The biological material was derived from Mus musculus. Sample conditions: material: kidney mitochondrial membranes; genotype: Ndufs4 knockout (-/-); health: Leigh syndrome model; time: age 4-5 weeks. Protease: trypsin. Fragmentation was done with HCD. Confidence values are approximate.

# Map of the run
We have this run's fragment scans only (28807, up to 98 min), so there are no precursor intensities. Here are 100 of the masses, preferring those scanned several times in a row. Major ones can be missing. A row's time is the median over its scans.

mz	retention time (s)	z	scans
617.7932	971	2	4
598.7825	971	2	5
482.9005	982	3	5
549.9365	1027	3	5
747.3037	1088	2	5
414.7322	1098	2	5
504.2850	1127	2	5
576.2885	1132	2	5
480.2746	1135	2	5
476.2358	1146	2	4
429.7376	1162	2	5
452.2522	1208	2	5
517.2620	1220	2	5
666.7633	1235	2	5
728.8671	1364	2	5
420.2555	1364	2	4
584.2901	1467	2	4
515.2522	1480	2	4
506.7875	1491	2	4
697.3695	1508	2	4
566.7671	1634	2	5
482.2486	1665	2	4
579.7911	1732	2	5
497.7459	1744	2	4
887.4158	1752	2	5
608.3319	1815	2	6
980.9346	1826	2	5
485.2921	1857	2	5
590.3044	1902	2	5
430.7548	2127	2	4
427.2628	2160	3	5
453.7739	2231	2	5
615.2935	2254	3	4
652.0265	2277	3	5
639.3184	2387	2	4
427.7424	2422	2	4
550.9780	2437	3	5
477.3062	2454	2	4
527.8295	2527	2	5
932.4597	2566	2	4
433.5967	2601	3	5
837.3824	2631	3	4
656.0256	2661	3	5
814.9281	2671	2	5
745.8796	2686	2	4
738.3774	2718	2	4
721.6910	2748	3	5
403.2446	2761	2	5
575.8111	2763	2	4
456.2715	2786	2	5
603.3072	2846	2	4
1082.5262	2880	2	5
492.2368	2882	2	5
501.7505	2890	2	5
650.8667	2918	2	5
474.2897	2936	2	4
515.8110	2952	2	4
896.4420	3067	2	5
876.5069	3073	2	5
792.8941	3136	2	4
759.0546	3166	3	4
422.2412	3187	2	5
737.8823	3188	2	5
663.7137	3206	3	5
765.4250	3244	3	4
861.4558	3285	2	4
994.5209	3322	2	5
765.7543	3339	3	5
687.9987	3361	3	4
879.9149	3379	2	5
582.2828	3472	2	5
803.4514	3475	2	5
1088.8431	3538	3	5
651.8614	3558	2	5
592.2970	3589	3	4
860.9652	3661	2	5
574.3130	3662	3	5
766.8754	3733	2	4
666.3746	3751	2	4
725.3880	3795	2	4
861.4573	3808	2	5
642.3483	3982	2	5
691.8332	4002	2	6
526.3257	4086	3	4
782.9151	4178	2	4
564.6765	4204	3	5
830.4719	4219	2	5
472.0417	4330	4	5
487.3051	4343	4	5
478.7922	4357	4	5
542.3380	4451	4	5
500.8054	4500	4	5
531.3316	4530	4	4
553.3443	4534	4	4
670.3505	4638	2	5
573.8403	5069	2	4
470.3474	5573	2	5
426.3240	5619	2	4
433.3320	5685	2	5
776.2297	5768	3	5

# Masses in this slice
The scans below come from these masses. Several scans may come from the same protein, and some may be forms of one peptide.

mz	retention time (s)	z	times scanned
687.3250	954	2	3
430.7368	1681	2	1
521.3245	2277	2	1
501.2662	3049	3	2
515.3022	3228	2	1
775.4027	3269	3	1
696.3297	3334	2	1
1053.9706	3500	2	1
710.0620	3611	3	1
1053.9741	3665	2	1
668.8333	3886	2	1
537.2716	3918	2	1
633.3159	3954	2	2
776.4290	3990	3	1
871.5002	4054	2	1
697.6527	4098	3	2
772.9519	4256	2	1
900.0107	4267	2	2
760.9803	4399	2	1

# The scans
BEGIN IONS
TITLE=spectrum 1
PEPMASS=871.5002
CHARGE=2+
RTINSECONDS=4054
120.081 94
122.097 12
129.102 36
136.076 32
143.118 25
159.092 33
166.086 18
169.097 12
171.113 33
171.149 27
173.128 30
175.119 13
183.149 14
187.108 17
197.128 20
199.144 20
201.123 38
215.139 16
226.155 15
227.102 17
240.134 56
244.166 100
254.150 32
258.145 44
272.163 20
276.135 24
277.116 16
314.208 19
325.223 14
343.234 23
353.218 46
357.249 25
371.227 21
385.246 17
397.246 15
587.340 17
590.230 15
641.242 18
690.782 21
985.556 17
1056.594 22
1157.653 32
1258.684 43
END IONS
Rank 1: VASLLTTAEAVVTEIPK (confidence 0.99)
Protein: 60 kDa heat shock protein, mitochondrial (Hspd1, P63038)
Peak identities: 129.102 y1-H2O, 143.118 a2, 171.113 b2, 171.149 internal VV-CO, 173.128 internal SL-CO, 197.128 internal LT-H2O, 199.144 internal VV, 201.123 internal SL, 215.139 internal LT, 226.155 y2-H2O, 240.134 b3-H2O, 244.166 y2, 254.150 internal ASL-H2O, 258.145 b3, 272.163 internal ASL, 314.208 internal SLL, 343.234 a4, 353.218 b4-H2O, 357.249 y3, 371.227 b4, 385.246 internal ASLL, 587.340 y5, 985.556 y9, 1056.594 b11, 1157.653 y11, 1258.684 y12

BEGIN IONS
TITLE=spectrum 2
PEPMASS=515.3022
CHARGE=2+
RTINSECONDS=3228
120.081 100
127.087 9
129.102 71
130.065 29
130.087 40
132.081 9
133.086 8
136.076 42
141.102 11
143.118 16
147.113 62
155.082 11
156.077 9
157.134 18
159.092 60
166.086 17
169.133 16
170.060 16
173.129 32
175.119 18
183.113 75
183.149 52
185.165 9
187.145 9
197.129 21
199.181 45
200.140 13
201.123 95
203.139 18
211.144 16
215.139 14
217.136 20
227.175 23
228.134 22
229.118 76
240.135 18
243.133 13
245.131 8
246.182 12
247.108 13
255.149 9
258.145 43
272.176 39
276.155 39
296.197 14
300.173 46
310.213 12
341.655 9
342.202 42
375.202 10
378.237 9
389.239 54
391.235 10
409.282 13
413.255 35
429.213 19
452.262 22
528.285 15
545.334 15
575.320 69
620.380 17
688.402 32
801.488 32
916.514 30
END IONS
Rank 1: LDLIWLEK (confidence 0.99)
Protein: NADH-ubiquinone oxidoreductase chain 5 (Mtnd5, P03921)
Peak identities: 129.102 y1-H2O, 130.087 y1-NH3, 147.113 y1, 159.092 W immonium, 201.123 a2, 229.118 b2, 258.145 y2-H2O, 276.155 y2, 342.202 b3, 389.239 y3, 413.255 internal LIW, 429.213 internal WLE, 528.285 internal DLIW, 575.320 y4, 688.402 y5, 801.488 y6, 916.514 y7

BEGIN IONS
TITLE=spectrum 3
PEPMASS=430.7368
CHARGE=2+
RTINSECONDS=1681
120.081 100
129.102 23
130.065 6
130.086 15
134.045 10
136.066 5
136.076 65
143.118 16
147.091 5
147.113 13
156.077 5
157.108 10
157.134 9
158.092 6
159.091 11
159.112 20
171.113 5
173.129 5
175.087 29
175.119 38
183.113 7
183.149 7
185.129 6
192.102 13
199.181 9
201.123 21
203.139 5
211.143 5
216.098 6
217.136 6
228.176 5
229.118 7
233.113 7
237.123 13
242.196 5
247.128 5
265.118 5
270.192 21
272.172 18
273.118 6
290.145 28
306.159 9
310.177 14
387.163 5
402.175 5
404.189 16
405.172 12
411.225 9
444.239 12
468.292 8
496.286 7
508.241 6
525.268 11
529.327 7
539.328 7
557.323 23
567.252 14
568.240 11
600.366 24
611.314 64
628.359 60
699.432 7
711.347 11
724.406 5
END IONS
Rank 1: RGVMLAVD (confidence 0.60)
Protein: 60 kDa heat shock protein, mitochondrial (Hspd1, P63038), if the peptide is right
Peak identities: 134.045 y1, 233.113 y2, 444.239 b4, 529.327 a5, 557.323 b5, 600.366 a6, 628.359 b6

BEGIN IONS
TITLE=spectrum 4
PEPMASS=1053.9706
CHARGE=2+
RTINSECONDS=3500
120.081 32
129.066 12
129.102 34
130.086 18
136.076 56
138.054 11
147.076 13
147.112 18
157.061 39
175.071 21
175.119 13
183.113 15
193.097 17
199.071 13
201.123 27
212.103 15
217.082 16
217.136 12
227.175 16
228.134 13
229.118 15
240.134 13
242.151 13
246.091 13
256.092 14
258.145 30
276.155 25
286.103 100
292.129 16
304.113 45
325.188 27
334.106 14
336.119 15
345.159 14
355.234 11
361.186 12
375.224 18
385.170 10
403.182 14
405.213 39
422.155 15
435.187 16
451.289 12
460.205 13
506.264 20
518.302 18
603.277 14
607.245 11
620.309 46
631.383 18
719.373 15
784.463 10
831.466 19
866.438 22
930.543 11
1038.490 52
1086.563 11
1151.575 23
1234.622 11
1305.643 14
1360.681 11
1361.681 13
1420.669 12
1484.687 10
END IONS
Rank 1: SSEVGYDAM[Oxidation]LGDFVNMVEK (confidence 0.99)
Protein: 60 kDa heat shock protein, mitochondrial (Hspd1, P63038)
Peak identities: 120.081 F immonium, 129.102 y1-H2O, 130.086 y1-NH3, 136.076 Y immonium, 147.076 a2, 147.112 y1, 157.061 b2-H2O, 175.071 b2, 199.071 internal SE-H2O, 201.123 internal EV-CO, 217.082 internal SE, 229.118 internal EV, 246.091 internal NM, 258.145 y2-H2O, 276.155 y2, 286.103 b3-H2O, 304.113 b3, 334.106 internal DAM[Oxidation], 336.119 internal GYD, 345.159 internal VNM, 361.186 internal FVN, 375.224 y3, 385.170 b4-H2O, 403.182 b4, 435.187 internal VGYD, 460.205 b5, 506.264 y4, 603.277 y5-NH3, 620.309 y5, 719.373 y6, 866.438 y7, 1038.490 y9, 1151.575 y10, 1234.622 y11-CH4SO, 1305.643 y12-CH4SO, 1420.669 y13-CH4SO, 1484.687 y13

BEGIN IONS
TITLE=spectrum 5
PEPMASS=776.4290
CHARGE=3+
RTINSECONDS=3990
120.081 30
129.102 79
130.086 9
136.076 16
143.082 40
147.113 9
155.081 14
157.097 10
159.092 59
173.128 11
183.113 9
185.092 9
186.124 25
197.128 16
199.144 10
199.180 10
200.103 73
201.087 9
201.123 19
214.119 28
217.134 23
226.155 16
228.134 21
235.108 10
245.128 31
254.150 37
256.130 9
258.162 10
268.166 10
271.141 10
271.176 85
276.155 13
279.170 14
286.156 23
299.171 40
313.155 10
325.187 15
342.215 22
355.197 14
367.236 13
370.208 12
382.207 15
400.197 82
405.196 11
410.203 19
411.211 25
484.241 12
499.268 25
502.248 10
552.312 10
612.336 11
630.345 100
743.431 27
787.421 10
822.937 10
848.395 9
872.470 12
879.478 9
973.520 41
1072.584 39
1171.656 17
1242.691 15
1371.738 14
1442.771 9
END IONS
Rank 1: AAGVASLLTTAEAVVTEIPKEEK (confidence 0.99)
Protein: 60 kDa heat shock protein, mitochondrial (Hspd1, P63038)
Peak identities: 129.102 y1-H2O, 130.086 y1-NH3, 143.082 b2, 147.113 y1, 200.103 b3, 228.134 internal AGV, 271.176 a4, 276.155 y2, 299.171 b4, 342.215 a5, 355.197 internal PKE, 370.208 b5, 405.196 y3, 484.241 internal PKEE, 552.312 b7-H2O, 612.336 y5-H2O, 630.345 y5, 743.431 y6, 822.937 y15^2, 872.470 y7, 879.478 y16^2, 973.520 y8, 1072.584 y9, 1171.656 y10, 1242.691 y11, 1371.738 y12, 1442.771 y13

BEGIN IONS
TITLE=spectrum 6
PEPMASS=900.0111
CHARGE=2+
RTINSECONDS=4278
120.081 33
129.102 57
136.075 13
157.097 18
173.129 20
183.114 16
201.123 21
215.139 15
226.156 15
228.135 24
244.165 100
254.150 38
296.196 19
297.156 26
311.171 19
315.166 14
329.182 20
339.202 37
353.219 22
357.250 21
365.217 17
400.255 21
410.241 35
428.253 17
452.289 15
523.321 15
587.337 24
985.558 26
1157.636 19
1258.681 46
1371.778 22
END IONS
Compared with scan 1, the neutral mass is about 57.02 Da heavier. The peaks in common include scan 1's y2, y3, y5, y9, y11 and y12. Moved by the same mass: scan 1's b2 to 228.135 (b3 here), b3 to 315.166 (b4 here), b4 to 428.253 (b5 here).
Rank 1: GVASLLTTAEAVVTEIPK (confidence 0.99)
Protein: 60 kDa heat shock protein, mitochondrial (Hspd1, P63038)
Peak identities: 129.102 a2, 157.097 b2, 173.129 internal SL-CO, 183.114 internal SL-H2O, 201.123 internal SL, 215.139 internal LT, 226.156 y2-H2O, 228.135 b3, 244.165 y2, 297.156 b4-H2O, 315.166 b4, 357.250 y3, 400.255 a5, 410.241 b5-H2O, 428.253 b5, 523.321 b6-H2O, 587.337 y5, 985.558 y9, 1157.636 y11, 1258.681 y12, 1371.778 y13

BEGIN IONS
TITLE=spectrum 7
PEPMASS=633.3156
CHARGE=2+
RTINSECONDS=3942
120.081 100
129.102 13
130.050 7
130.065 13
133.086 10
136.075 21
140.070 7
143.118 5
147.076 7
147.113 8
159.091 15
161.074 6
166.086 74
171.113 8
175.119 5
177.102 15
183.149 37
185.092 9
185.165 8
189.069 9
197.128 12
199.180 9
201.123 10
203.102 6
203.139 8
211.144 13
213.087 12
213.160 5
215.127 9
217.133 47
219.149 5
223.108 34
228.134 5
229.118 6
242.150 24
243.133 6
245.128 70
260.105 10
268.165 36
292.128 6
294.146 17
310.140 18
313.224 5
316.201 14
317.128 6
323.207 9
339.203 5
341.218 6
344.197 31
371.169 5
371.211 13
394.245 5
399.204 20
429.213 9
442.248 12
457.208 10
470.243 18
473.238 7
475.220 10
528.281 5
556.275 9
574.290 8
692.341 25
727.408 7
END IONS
Rank 1: ETPFVPIGMAGF (confidence 0.90)
Protein: HIG1 domain family member 1A, mitochondrial (Higd1a, Q9JLR9)
Peak identities: 120.081 F immonium, 166.086 y1, 203.102 a2, 213.087 b2-H2O, 223.108 y2, 260.105 internal GMA, 268.165 internal PIG, 294.146 y3, 310.140 b3-H2O, 317.128 internal GMAG, 344.197 internal PFV, 399.204 internal PIGM, 457.208 b4-H2O, 470.243 internal PIGMA, 475.220 b4, 556.275 b5-H2O, 574.290 b5, 692.341 y7

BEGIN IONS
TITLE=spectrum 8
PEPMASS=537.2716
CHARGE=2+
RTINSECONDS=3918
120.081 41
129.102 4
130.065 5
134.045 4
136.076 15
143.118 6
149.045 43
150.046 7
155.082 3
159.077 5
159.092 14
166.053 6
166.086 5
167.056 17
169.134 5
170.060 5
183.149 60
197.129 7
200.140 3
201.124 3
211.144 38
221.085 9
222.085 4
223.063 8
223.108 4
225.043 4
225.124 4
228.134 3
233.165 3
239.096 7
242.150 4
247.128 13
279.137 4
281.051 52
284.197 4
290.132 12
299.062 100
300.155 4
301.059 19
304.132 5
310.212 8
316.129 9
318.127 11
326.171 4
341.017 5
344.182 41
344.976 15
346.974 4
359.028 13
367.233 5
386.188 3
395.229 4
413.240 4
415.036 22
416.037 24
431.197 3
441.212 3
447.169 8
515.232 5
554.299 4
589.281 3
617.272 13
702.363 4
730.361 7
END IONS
Rank 1: MWELGIPLD (confidence 0.99)
Protein: Hydroxyproline dehydrogenase (Prodh2, Q8VCZ9)
Peak identities: 134.045 y1, 159.092 W immonium, 247.128 y2, 290.132 a2, 318.127 b2, 326.171 y3-H2O, 344.182 y3, 447.169 b3, 589.281 a5, 617.272 b5, 702.363 a6, 730.361 b6

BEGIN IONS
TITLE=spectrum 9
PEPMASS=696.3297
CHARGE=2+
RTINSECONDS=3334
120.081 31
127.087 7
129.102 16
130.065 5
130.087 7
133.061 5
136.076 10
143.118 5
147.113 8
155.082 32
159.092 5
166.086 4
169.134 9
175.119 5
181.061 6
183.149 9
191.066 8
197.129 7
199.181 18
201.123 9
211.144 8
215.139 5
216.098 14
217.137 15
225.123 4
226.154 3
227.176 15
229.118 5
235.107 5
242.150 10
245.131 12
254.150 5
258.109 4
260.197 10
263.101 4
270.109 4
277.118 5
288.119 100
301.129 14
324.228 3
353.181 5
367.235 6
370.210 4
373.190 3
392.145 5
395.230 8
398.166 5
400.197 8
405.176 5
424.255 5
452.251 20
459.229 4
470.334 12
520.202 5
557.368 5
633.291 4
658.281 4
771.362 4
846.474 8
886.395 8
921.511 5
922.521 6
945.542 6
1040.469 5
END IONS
Rank 1: MLVDFEQLQPGD (confidence 0.60)
Protein: Enoyl-[acyl-carrier-protein] reductase, mitochondrial (Mecr, Q9DCS3), if the peptide is right
Peak identities: 120.081 F immonium, 191.066 y2, 217.137 a2, 245.131 b2, 270.109 y3-H2O, 288.119 y3, 370.210 internal QLQ, 392.145 internal DFE, 398.166 y4-H2O, 405.176 internal FEQ, 459.229 b4, 520.202 internal DFEQ

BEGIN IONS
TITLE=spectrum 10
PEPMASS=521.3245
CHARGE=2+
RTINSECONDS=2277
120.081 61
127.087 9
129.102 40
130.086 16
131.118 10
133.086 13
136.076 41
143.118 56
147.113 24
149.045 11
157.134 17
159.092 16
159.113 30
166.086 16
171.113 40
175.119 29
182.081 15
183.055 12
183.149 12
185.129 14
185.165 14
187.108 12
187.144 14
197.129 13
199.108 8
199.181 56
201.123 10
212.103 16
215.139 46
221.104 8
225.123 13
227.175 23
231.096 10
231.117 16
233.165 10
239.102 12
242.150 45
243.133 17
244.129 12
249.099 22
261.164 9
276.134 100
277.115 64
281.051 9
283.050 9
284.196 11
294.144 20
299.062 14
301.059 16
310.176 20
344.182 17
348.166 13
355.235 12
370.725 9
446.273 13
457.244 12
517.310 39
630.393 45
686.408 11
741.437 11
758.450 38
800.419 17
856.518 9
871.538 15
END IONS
Rank 1: AVIQIASALR (confidence 0.99)
Protein: Enoyl-[acyl-carrier-protein] reductase, mitochondrial (Mecr, Q9DCS3)
Peak identities: 143.118 a2, 171.113 b2, 175.119 y1, 284.196 b3, 355.235 internal IQI, 370.725 y7-H2O^2, 446.273 y4, 517.310 y5, 630.393 y6, 758.450 y7, 871.538 y8

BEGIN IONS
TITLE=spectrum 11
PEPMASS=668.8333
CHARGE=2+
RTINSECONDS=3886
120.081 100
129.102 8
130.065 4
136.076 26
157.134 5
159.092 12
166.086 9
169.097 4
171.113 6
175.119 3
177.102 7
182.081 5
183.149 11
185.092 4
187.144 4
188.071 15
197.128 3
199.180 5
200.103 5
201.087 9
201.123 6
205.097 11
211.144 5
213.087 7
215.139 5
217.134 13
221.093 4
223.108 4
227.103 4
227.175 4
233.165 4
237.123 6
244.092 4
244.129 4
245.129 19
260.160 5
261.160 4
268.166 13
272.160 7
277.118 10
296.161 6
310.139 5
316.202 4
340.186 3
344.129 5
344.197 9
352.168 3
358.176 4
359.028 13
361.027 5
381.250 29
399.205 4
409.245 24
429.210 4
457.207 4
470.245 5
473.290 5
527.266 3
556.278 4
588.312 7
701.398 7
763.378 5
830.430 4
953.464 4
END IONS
Rank 1: ETPFVPIGMAGFA (confidence 0.60)
Protein: HIG1 domain family member 1A, mitochondrial (Higd1a, Q9JLR9), if the peptide is right
Peak identities: 120.081 F immonium, 213.087 b2-H2O, 237.123 y2, 268.166 internal PIG, 310.139 b3-H2O, 344.197 internal PFV, 399.205 internal PIGM, 457.207 b4-H2O, 470.245 internal PIGMA, 527.266 internal PIGMAG, 556.278 b5-H2O, 763.378 y8

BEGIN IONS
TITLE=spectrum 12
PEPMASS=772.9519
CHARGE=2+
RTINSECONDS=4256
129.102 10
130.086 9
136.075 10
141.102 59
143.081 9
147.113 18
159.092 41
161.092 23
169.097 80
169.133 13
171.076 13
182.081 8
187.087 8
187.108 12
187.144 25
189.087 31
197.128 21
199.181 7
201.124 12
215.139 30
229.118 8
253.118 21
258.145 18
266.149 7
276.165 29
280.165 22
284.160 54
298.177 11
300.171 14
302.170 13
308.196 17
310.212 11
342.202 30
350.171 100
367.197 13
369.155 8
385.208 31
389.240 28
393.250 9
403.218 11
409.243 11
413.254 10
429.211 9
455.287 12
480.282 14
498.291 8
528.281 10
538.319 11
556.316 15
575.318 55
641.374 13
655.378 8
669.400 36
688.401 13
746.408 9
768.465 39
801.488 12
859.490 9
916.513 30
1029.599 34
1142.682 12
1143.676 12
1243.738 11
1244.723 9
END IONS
Against scan 2, the neutral mass is about 515.30 Da heavier. The peaks in common include scan 2's y1, y3, y4, y5, y6 and y7.
Rank 1: TSLTLLDLIWLEK (confidence 0.99)
Protein: NADH-ubiquinone oxidoreductase chain 5 (Mtnd5, P03921)
Peak identities: 129.102 y1-H2O, 130.086 y1-NH3, 147.113 y1, 159.092 W immonium, 161.092 a2, 171.076 b2-H2O, 189.087 b2, 258.145 y2-H2O, 284.160 b3-H2O, 302.170 b3, 342.202 internal LLD, 385.208 b4-H2O, 389.240 y3, 403.218 b4, 413.254 internal LIW, 429.211 internal WLE, 455.287 internal LLDL, 498.291 b5-H2O, 528.281 internal DLIW, 575.318 y4, 688.401 y5, 801.488 y6, 916.513 y7, 1029.599 y8, 1142.682 y9, 1143.676 y9 isotope, 1243.738 y10

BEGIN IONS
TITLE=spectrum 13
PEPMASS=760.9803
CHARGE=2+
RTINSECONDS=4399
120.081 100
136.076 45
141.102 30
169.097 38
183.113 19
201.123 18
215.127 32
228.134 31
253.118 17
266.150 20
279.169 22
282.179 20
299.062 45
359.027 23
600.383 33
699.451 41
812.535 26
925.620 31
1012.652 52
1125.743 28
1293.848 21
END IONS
Rank 1: INPALSLLVAALAVR (confidence 0.99)
Protein: Hydroxyproline dehydrogenase (Prodh2, Q8VCZ9)
Peak identities: 228.134 b2, 282.179 internal PAL, 600.383 y6, 699.451 y7, 812.535 y8, 925.620 y9, 1012.652 y10, 1125.743 y11

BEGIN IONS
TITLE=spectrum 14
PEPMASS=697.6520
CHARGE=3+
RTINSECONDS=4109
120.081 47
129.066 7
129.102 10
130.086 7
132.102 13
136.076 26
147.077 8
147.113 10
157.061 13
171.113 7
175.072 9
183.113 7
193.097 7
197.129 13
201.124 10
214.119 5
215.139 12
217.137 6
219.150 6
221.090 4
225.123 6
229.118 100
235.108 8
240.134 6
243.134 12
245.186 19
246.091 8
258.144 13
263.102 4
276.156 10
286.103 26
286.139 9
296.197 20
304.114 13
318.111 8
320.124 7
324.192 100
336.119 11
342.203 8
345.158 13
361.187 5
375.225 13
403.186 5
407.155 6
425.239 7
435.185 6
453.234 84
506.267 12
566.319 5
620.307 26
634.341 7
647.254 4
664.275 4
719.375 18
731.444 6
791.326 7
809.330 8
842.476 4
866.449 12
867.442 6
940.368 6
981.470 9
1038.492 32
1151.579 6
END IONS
Compared with scan 4, the neutral mass is about 15.99 Da lighter. Recurring here: that scan's y2, y3, y4, y5, y6, y7, y9 and y10.
Rank 1: SSEVGYDAMLGDFVNMVEK (confidence 0.99)
Protein: 60 kDa heat shock protein, mitochondrial (Hspd1, P63038)
Peak identities: 120.081 F immonium, 129.102 y1-H2O, 130.086 y1-NH3, 136.076 Y immonium, 147.077 a2, 147.113 y1, 157.061 b2-H2O, 175.072 b2, 258.144 y2-H2O, 276.156 y2, 286.103 b3-H2O, 286.139 internal EVG, 304.114 b3, 318.111 internal DAM, 320.124 internal GDF, 336.119 internal GYD, 345.158 internal VNM, 361.187 internal FVN, 375.225 y3, 403.186 b4, 407.155 internal GYDA, 435.185 internal VGYD, 506.267 y4, 620.307 y5, 719.375 y6, 791.326 b8-H2O, 809.330 b8, 866.449 y7, 940.368 b9, 981.470 y8, 1038.492 y9, 1151.579 y10

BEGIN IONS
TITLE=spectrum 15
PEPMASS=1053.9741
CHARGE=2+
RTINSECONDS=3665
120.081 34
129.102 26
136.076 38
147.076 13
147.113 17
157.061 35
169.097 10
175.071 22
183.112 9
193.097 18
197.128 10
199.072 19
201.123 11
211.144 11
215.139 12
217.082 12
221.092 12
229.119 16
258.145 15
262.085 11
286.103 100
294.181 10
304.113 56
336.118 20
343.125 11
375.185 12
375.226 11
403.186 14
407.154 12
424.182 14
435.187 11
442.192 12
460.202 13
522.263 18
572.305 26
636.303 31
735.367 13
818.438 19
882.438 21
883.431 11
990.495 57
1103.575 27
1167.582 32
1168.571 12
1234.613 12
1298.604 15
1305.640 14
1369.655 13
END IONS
Same precursor as scan 4, but 3 min later. A modification may sit on another residue here, which would move the fragments between the two sites. The peaks in common include scan 4's b2, b3, b4, b5, y1 and y3.
Rank 1: SSEVGYDAMLGDFVNM[Oxidation]VEK (confidence 0.99)
Protein: 60 kDa heat shock protein, mitochondrial (Hspd1, P63038)
Peak identities: 120.081 F immonium, 129.102 y1-H2O, 136.076 Y immonium, 147.076 a2, 147.113 y1, 157.061 b2-H2O, 175.071 b2, 193.097 internal GY-CO, 199.072 internal SE-H2O, 201.123 internal EV-CO, 217.082 internal SE, 221.092 internal GY, 229.119 internal EV, 258.145 y2-H2O, 262.085 internal NM[Oxidation], 286.103 b3-H2O, 304.113 b3, 336.118 internal GYD, 375.185 a4, 375.226 y3, 403.186 b4, 407.154 internal GYDA, 435.187 internal VGYD, 442.192 b5-H2O, 460.202 b5, 522.263 y4, 572.305 y5-CH4SO, 636.303 y5, 735.367 y6, 818.438 y7-CH4SO, 882.438 y7, 990.495 y9-CH4SO, 1103.575 y10-CH4SO, 1167.582 y10, 1234.613 y11-CH4SO, 1298.604 y11, 1369.655 y12

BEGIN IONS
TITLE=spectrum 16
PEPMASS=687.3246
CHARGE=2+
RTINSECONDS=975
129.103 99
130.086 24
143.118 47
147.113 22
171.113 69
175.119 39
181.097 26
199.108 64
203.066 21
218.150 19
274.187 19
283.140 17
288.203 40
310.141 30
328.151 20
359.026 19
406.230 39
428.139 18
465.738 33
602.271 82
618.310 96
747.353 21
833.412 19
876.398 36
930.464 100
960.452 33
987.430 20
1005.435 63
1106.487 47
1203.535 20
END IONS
Rank 1: AVPTEEEPDSTAK (confidence 0.99)
Protein: Hydroxyproline dehydrogenase (Prodh2, Q8VCZ9)
Peak identities: 129.103 y1-H2O, 130.086 y1-NH3, 143.118 a2, 147.113 y1, 171.113 b2, 181.097 internal PT-H2O, 199.108 internal PT, 203.066 internal DS, 218.150 y2, 310.141 internal PTE-H2O, 328.151 internal PTE, 406.230 y4, 602.271 y11^2, 618.310 y6, 747.353 y7, 876.398 y8, 987.430 y9-H2O, 1005.435 y9, 1106.487 y10, 1203.535 y11

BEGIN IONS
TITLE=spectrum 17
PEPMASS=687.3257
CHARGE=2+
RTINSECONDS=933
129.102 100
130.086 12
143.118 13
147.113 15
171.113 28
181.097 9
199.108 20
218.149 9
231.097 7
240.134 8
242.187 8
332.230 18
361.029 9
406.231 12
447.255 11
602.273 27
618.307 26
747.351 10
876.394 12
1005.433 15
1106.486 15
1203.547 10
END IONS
The same precursor as scan 16. Shared peaks include that scan's y4, y6, y7, y8, y9, y10, y11 and y11^2.
Rank 1: AVPTEEEPDSTAK (confidence 0.99)
Protein: Hydroxyproline dehydrogenase (Prodh2, Q8VCZ9)
Peak identities: 129.102 y1-H2O, 130.086 y1-NH3, 143.118 a2, 147.113 y1, 171.113 b2, 181.097 internal PT-H2O, 199.108 internal PT, 218.149 y2, 231.097 internal TE, 406.231 y4, 602.273 y11^2, 618.307 y6, 747.351 y7, 876.394 y8, 1005.433 y9, 1106.486 y10, 1203.547 y11

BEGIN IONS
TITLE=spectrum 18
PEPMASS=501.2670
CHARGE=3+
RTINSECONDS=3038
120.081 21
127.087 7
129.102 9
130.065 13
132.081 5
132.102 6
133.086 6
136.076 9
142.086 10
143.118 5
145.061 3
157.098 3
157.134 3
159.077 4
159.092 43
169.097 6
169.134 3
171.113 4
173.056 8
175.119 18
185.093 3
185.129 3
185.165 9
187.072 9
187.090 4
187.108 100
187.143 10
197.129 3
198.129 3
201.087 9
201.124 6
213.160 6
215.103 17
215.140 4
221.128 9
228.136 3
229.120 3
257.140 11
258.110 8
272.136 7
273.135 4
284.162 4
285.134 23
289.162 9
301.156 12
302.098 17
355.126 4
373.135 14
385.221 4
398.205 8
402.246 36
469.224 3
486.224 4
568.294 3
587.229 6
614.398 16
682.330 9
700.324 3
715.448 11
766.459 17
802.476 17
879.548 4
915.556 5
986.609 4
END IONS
Rank 1: DVDGEALSTLVLNR (confidence 0.99)
Protein: 60 kDa heat shock protein, mitochondrial (Hspd1, P63038)
Peak identities: 175.119 y1, 187.108 a2, 215.103 b2, 258.110 internal GEA, 272.136 y2-NH3, 289.162 y2, 302.098 internal DGE, 373.135 internal DGEA, 385.221 y3-NH3, 402.246 y3, 587.229 b6, 614.398 y5, 700.324 b7, 715.448 y6, 802.476 y7, 915.556 y8, 986.609 y9

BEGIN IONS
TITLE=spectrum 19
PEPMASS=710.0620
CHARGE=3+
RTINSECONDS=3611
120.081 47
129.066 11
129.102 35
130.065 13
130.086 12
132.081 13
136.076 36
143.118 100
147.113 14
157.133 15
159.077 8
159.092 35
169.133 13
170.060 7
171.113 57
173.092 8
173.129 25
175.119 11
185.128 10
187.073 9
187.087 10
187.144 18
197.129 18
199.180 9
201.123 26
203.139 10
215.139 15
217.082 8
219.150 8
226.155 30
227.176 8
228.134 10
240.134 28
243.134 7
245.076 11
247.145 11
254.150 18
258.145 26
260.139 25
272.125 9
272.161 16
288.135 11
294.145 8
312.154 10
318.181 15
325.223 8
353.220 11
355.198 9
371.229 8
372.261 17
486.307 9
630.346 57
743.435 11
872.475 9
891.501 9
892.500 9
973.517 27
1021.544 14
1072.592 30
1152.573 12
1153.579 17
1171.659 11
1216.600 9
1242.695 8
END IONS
Against scan 5, the neutral mass is about 199.10 Da lighter. Shared peaks include that scan's y1, y5, y6, y7, y8, y9, y10 and y11. Moved by the same mass: scan 5's b5 to 171.113 (b2 here).
Rank 1: VASLLTTAEAVVTEIPKEEK (confidence 0.99)
Protein: 60 kDa heat shock protein, mitochondrial (Hspd1, P63038)
Peak identities: 129.102 y1-H2O, 130.086 y1-NH3, 143.118 a2, 147.113 y1, 171.113 b2, 240.134 b3-H2O, 254.150 internal ASL-H2O, 258.145 b3, 272.125 internal AEA, 272.161 internal ASL, 353.220 b4-H2O, 355.198 internal PKE, 371.229 b4, 630.346 y5, 743.435 y6, 872.475 y7, 973.517 y8, 1072.592 y9, 1171.659 y10, 1242.695 y11

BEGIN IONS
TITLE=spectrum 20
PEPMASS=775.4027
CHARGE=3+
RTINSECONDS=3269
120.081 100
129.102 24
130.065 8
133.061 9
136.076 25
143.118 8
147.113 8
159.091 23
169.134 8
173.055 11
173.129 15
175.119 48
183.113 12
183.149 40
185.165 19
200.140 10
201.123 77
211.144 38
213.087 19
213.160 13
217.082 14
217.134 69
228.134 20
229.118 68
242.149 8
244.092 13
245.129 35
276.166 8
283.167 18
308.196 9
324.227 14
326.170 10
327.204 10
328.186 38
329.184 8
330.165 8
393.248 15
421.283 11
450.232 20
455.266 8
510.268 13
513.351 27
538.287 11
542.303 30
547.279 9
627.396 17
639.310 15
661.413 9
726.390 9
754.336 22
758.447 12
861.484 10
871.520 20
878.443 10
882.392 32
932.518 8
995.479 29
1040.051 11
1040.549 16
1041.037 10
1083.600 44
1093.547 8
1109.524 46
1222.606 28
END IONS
Rank 1: FPPLISIN[Deamidated]ENDPDLMNPIKR (confidence 0.40) / FPPLISINEN[Deamidated]DPDLMNPIKR (confidence 0.25) / FPPLISINENDPDLMNPIKR isolated at M+1 (confidence 0.05)
Protein: NADH-ubiquinone oxidoreductase chain 5 (Mtnd5, P03921), if the peptide is right
Peak identities, assuming the first: 120.081 F immonium, 175.119 y1, 200.140 y3-NH3^2, 217.134 a2, 245.129 b2, 308.196 internal PPL, 324.227 internal PLI, 326.170 internal PDL, 421.283 internal PPLI, 455.266 b4, 513.351 y4, 542.303 y9^2, 627.396 y5, 871.520 y7, 1040.549 y18^2, 1083.600 y9

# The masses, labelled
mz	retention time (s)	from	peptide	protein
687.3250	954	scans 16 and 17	AVPTEEEPDSTAK	Prodh2
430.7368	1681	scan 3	RGVMLAVD (uncertain)	Hspd1, if the peptide is right
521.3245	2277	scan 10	AVIQIASALR	Mecr
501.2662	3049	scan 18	DVDGEALSTLVLNR	Hspd1
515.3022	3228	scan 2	LDLIWLEK	Mtnd5
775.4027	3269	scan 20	FPPLISIN[Deamidated]ENDPDLMNPIKR (only a guess)	Mtnd5, if the peptide is right
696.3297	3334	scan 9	MLVDFEQLQPGD (uncertain)	Mecr, if the peptide is right
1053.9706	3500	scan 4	SSEVGYDAM[Oxidation]LGDFVNMVEK	Hspd1
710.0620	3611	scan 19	VASLLTTAEAVVTEIPKEEK	Hspd1
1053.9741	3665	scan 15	SSEVGYDAMLGDFVNM[Oxidation]VEK	Hspd1
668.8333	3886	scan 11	ETPFVPIGMAGFA (uncertain)	Higd1a, if the peptide is right
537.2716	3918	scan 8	MWELGIPLD	Prodh2
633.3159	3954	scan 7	ETPFVPIGMAGF	Higd1a
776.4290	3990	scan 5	AAGVASLLTTAEAVVTEIPKEEK	Hspd1
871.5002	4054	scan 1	VASLLTTAEAVVTEIPK	Hspd1
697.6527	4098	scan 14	SSEVGYDAMLGDFVNMVEK	Hspd1
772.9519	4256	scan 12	TSLTLLDLIWLEK	Mtnd5
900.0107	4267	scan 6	GVASLLTTAEAVVTEIPK	Hspd1
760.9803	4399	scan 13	INPALSLLVAALAVR	Prodh2

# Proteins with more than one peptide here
- Scans 1, 4, 5, 6, 14, 15, 18 and 19: 6 peptides of 60 kDa heat shock protein, mitochondrial (Hspd1, P63038). These scans cover residues 277-290, 498-516 and 532-554 of its 573 residues. Scan 3 may belong here too.
- Scans 2 and 12: 2 peptides of NADH-ubiquinone oxidoreductase chain 5 (Mtnd5, P03921). These scans cover residues 548-560 of its 607 residues. Scan 20 may belong here too.
- Scans 8, 13, 16 and 17: 3 peptides of Hydroxyproline dehydrogenase (Prodh2, Q8VCZ9). These scans cover residues 110-122, 244-258 and 372-380 of its 456 residues.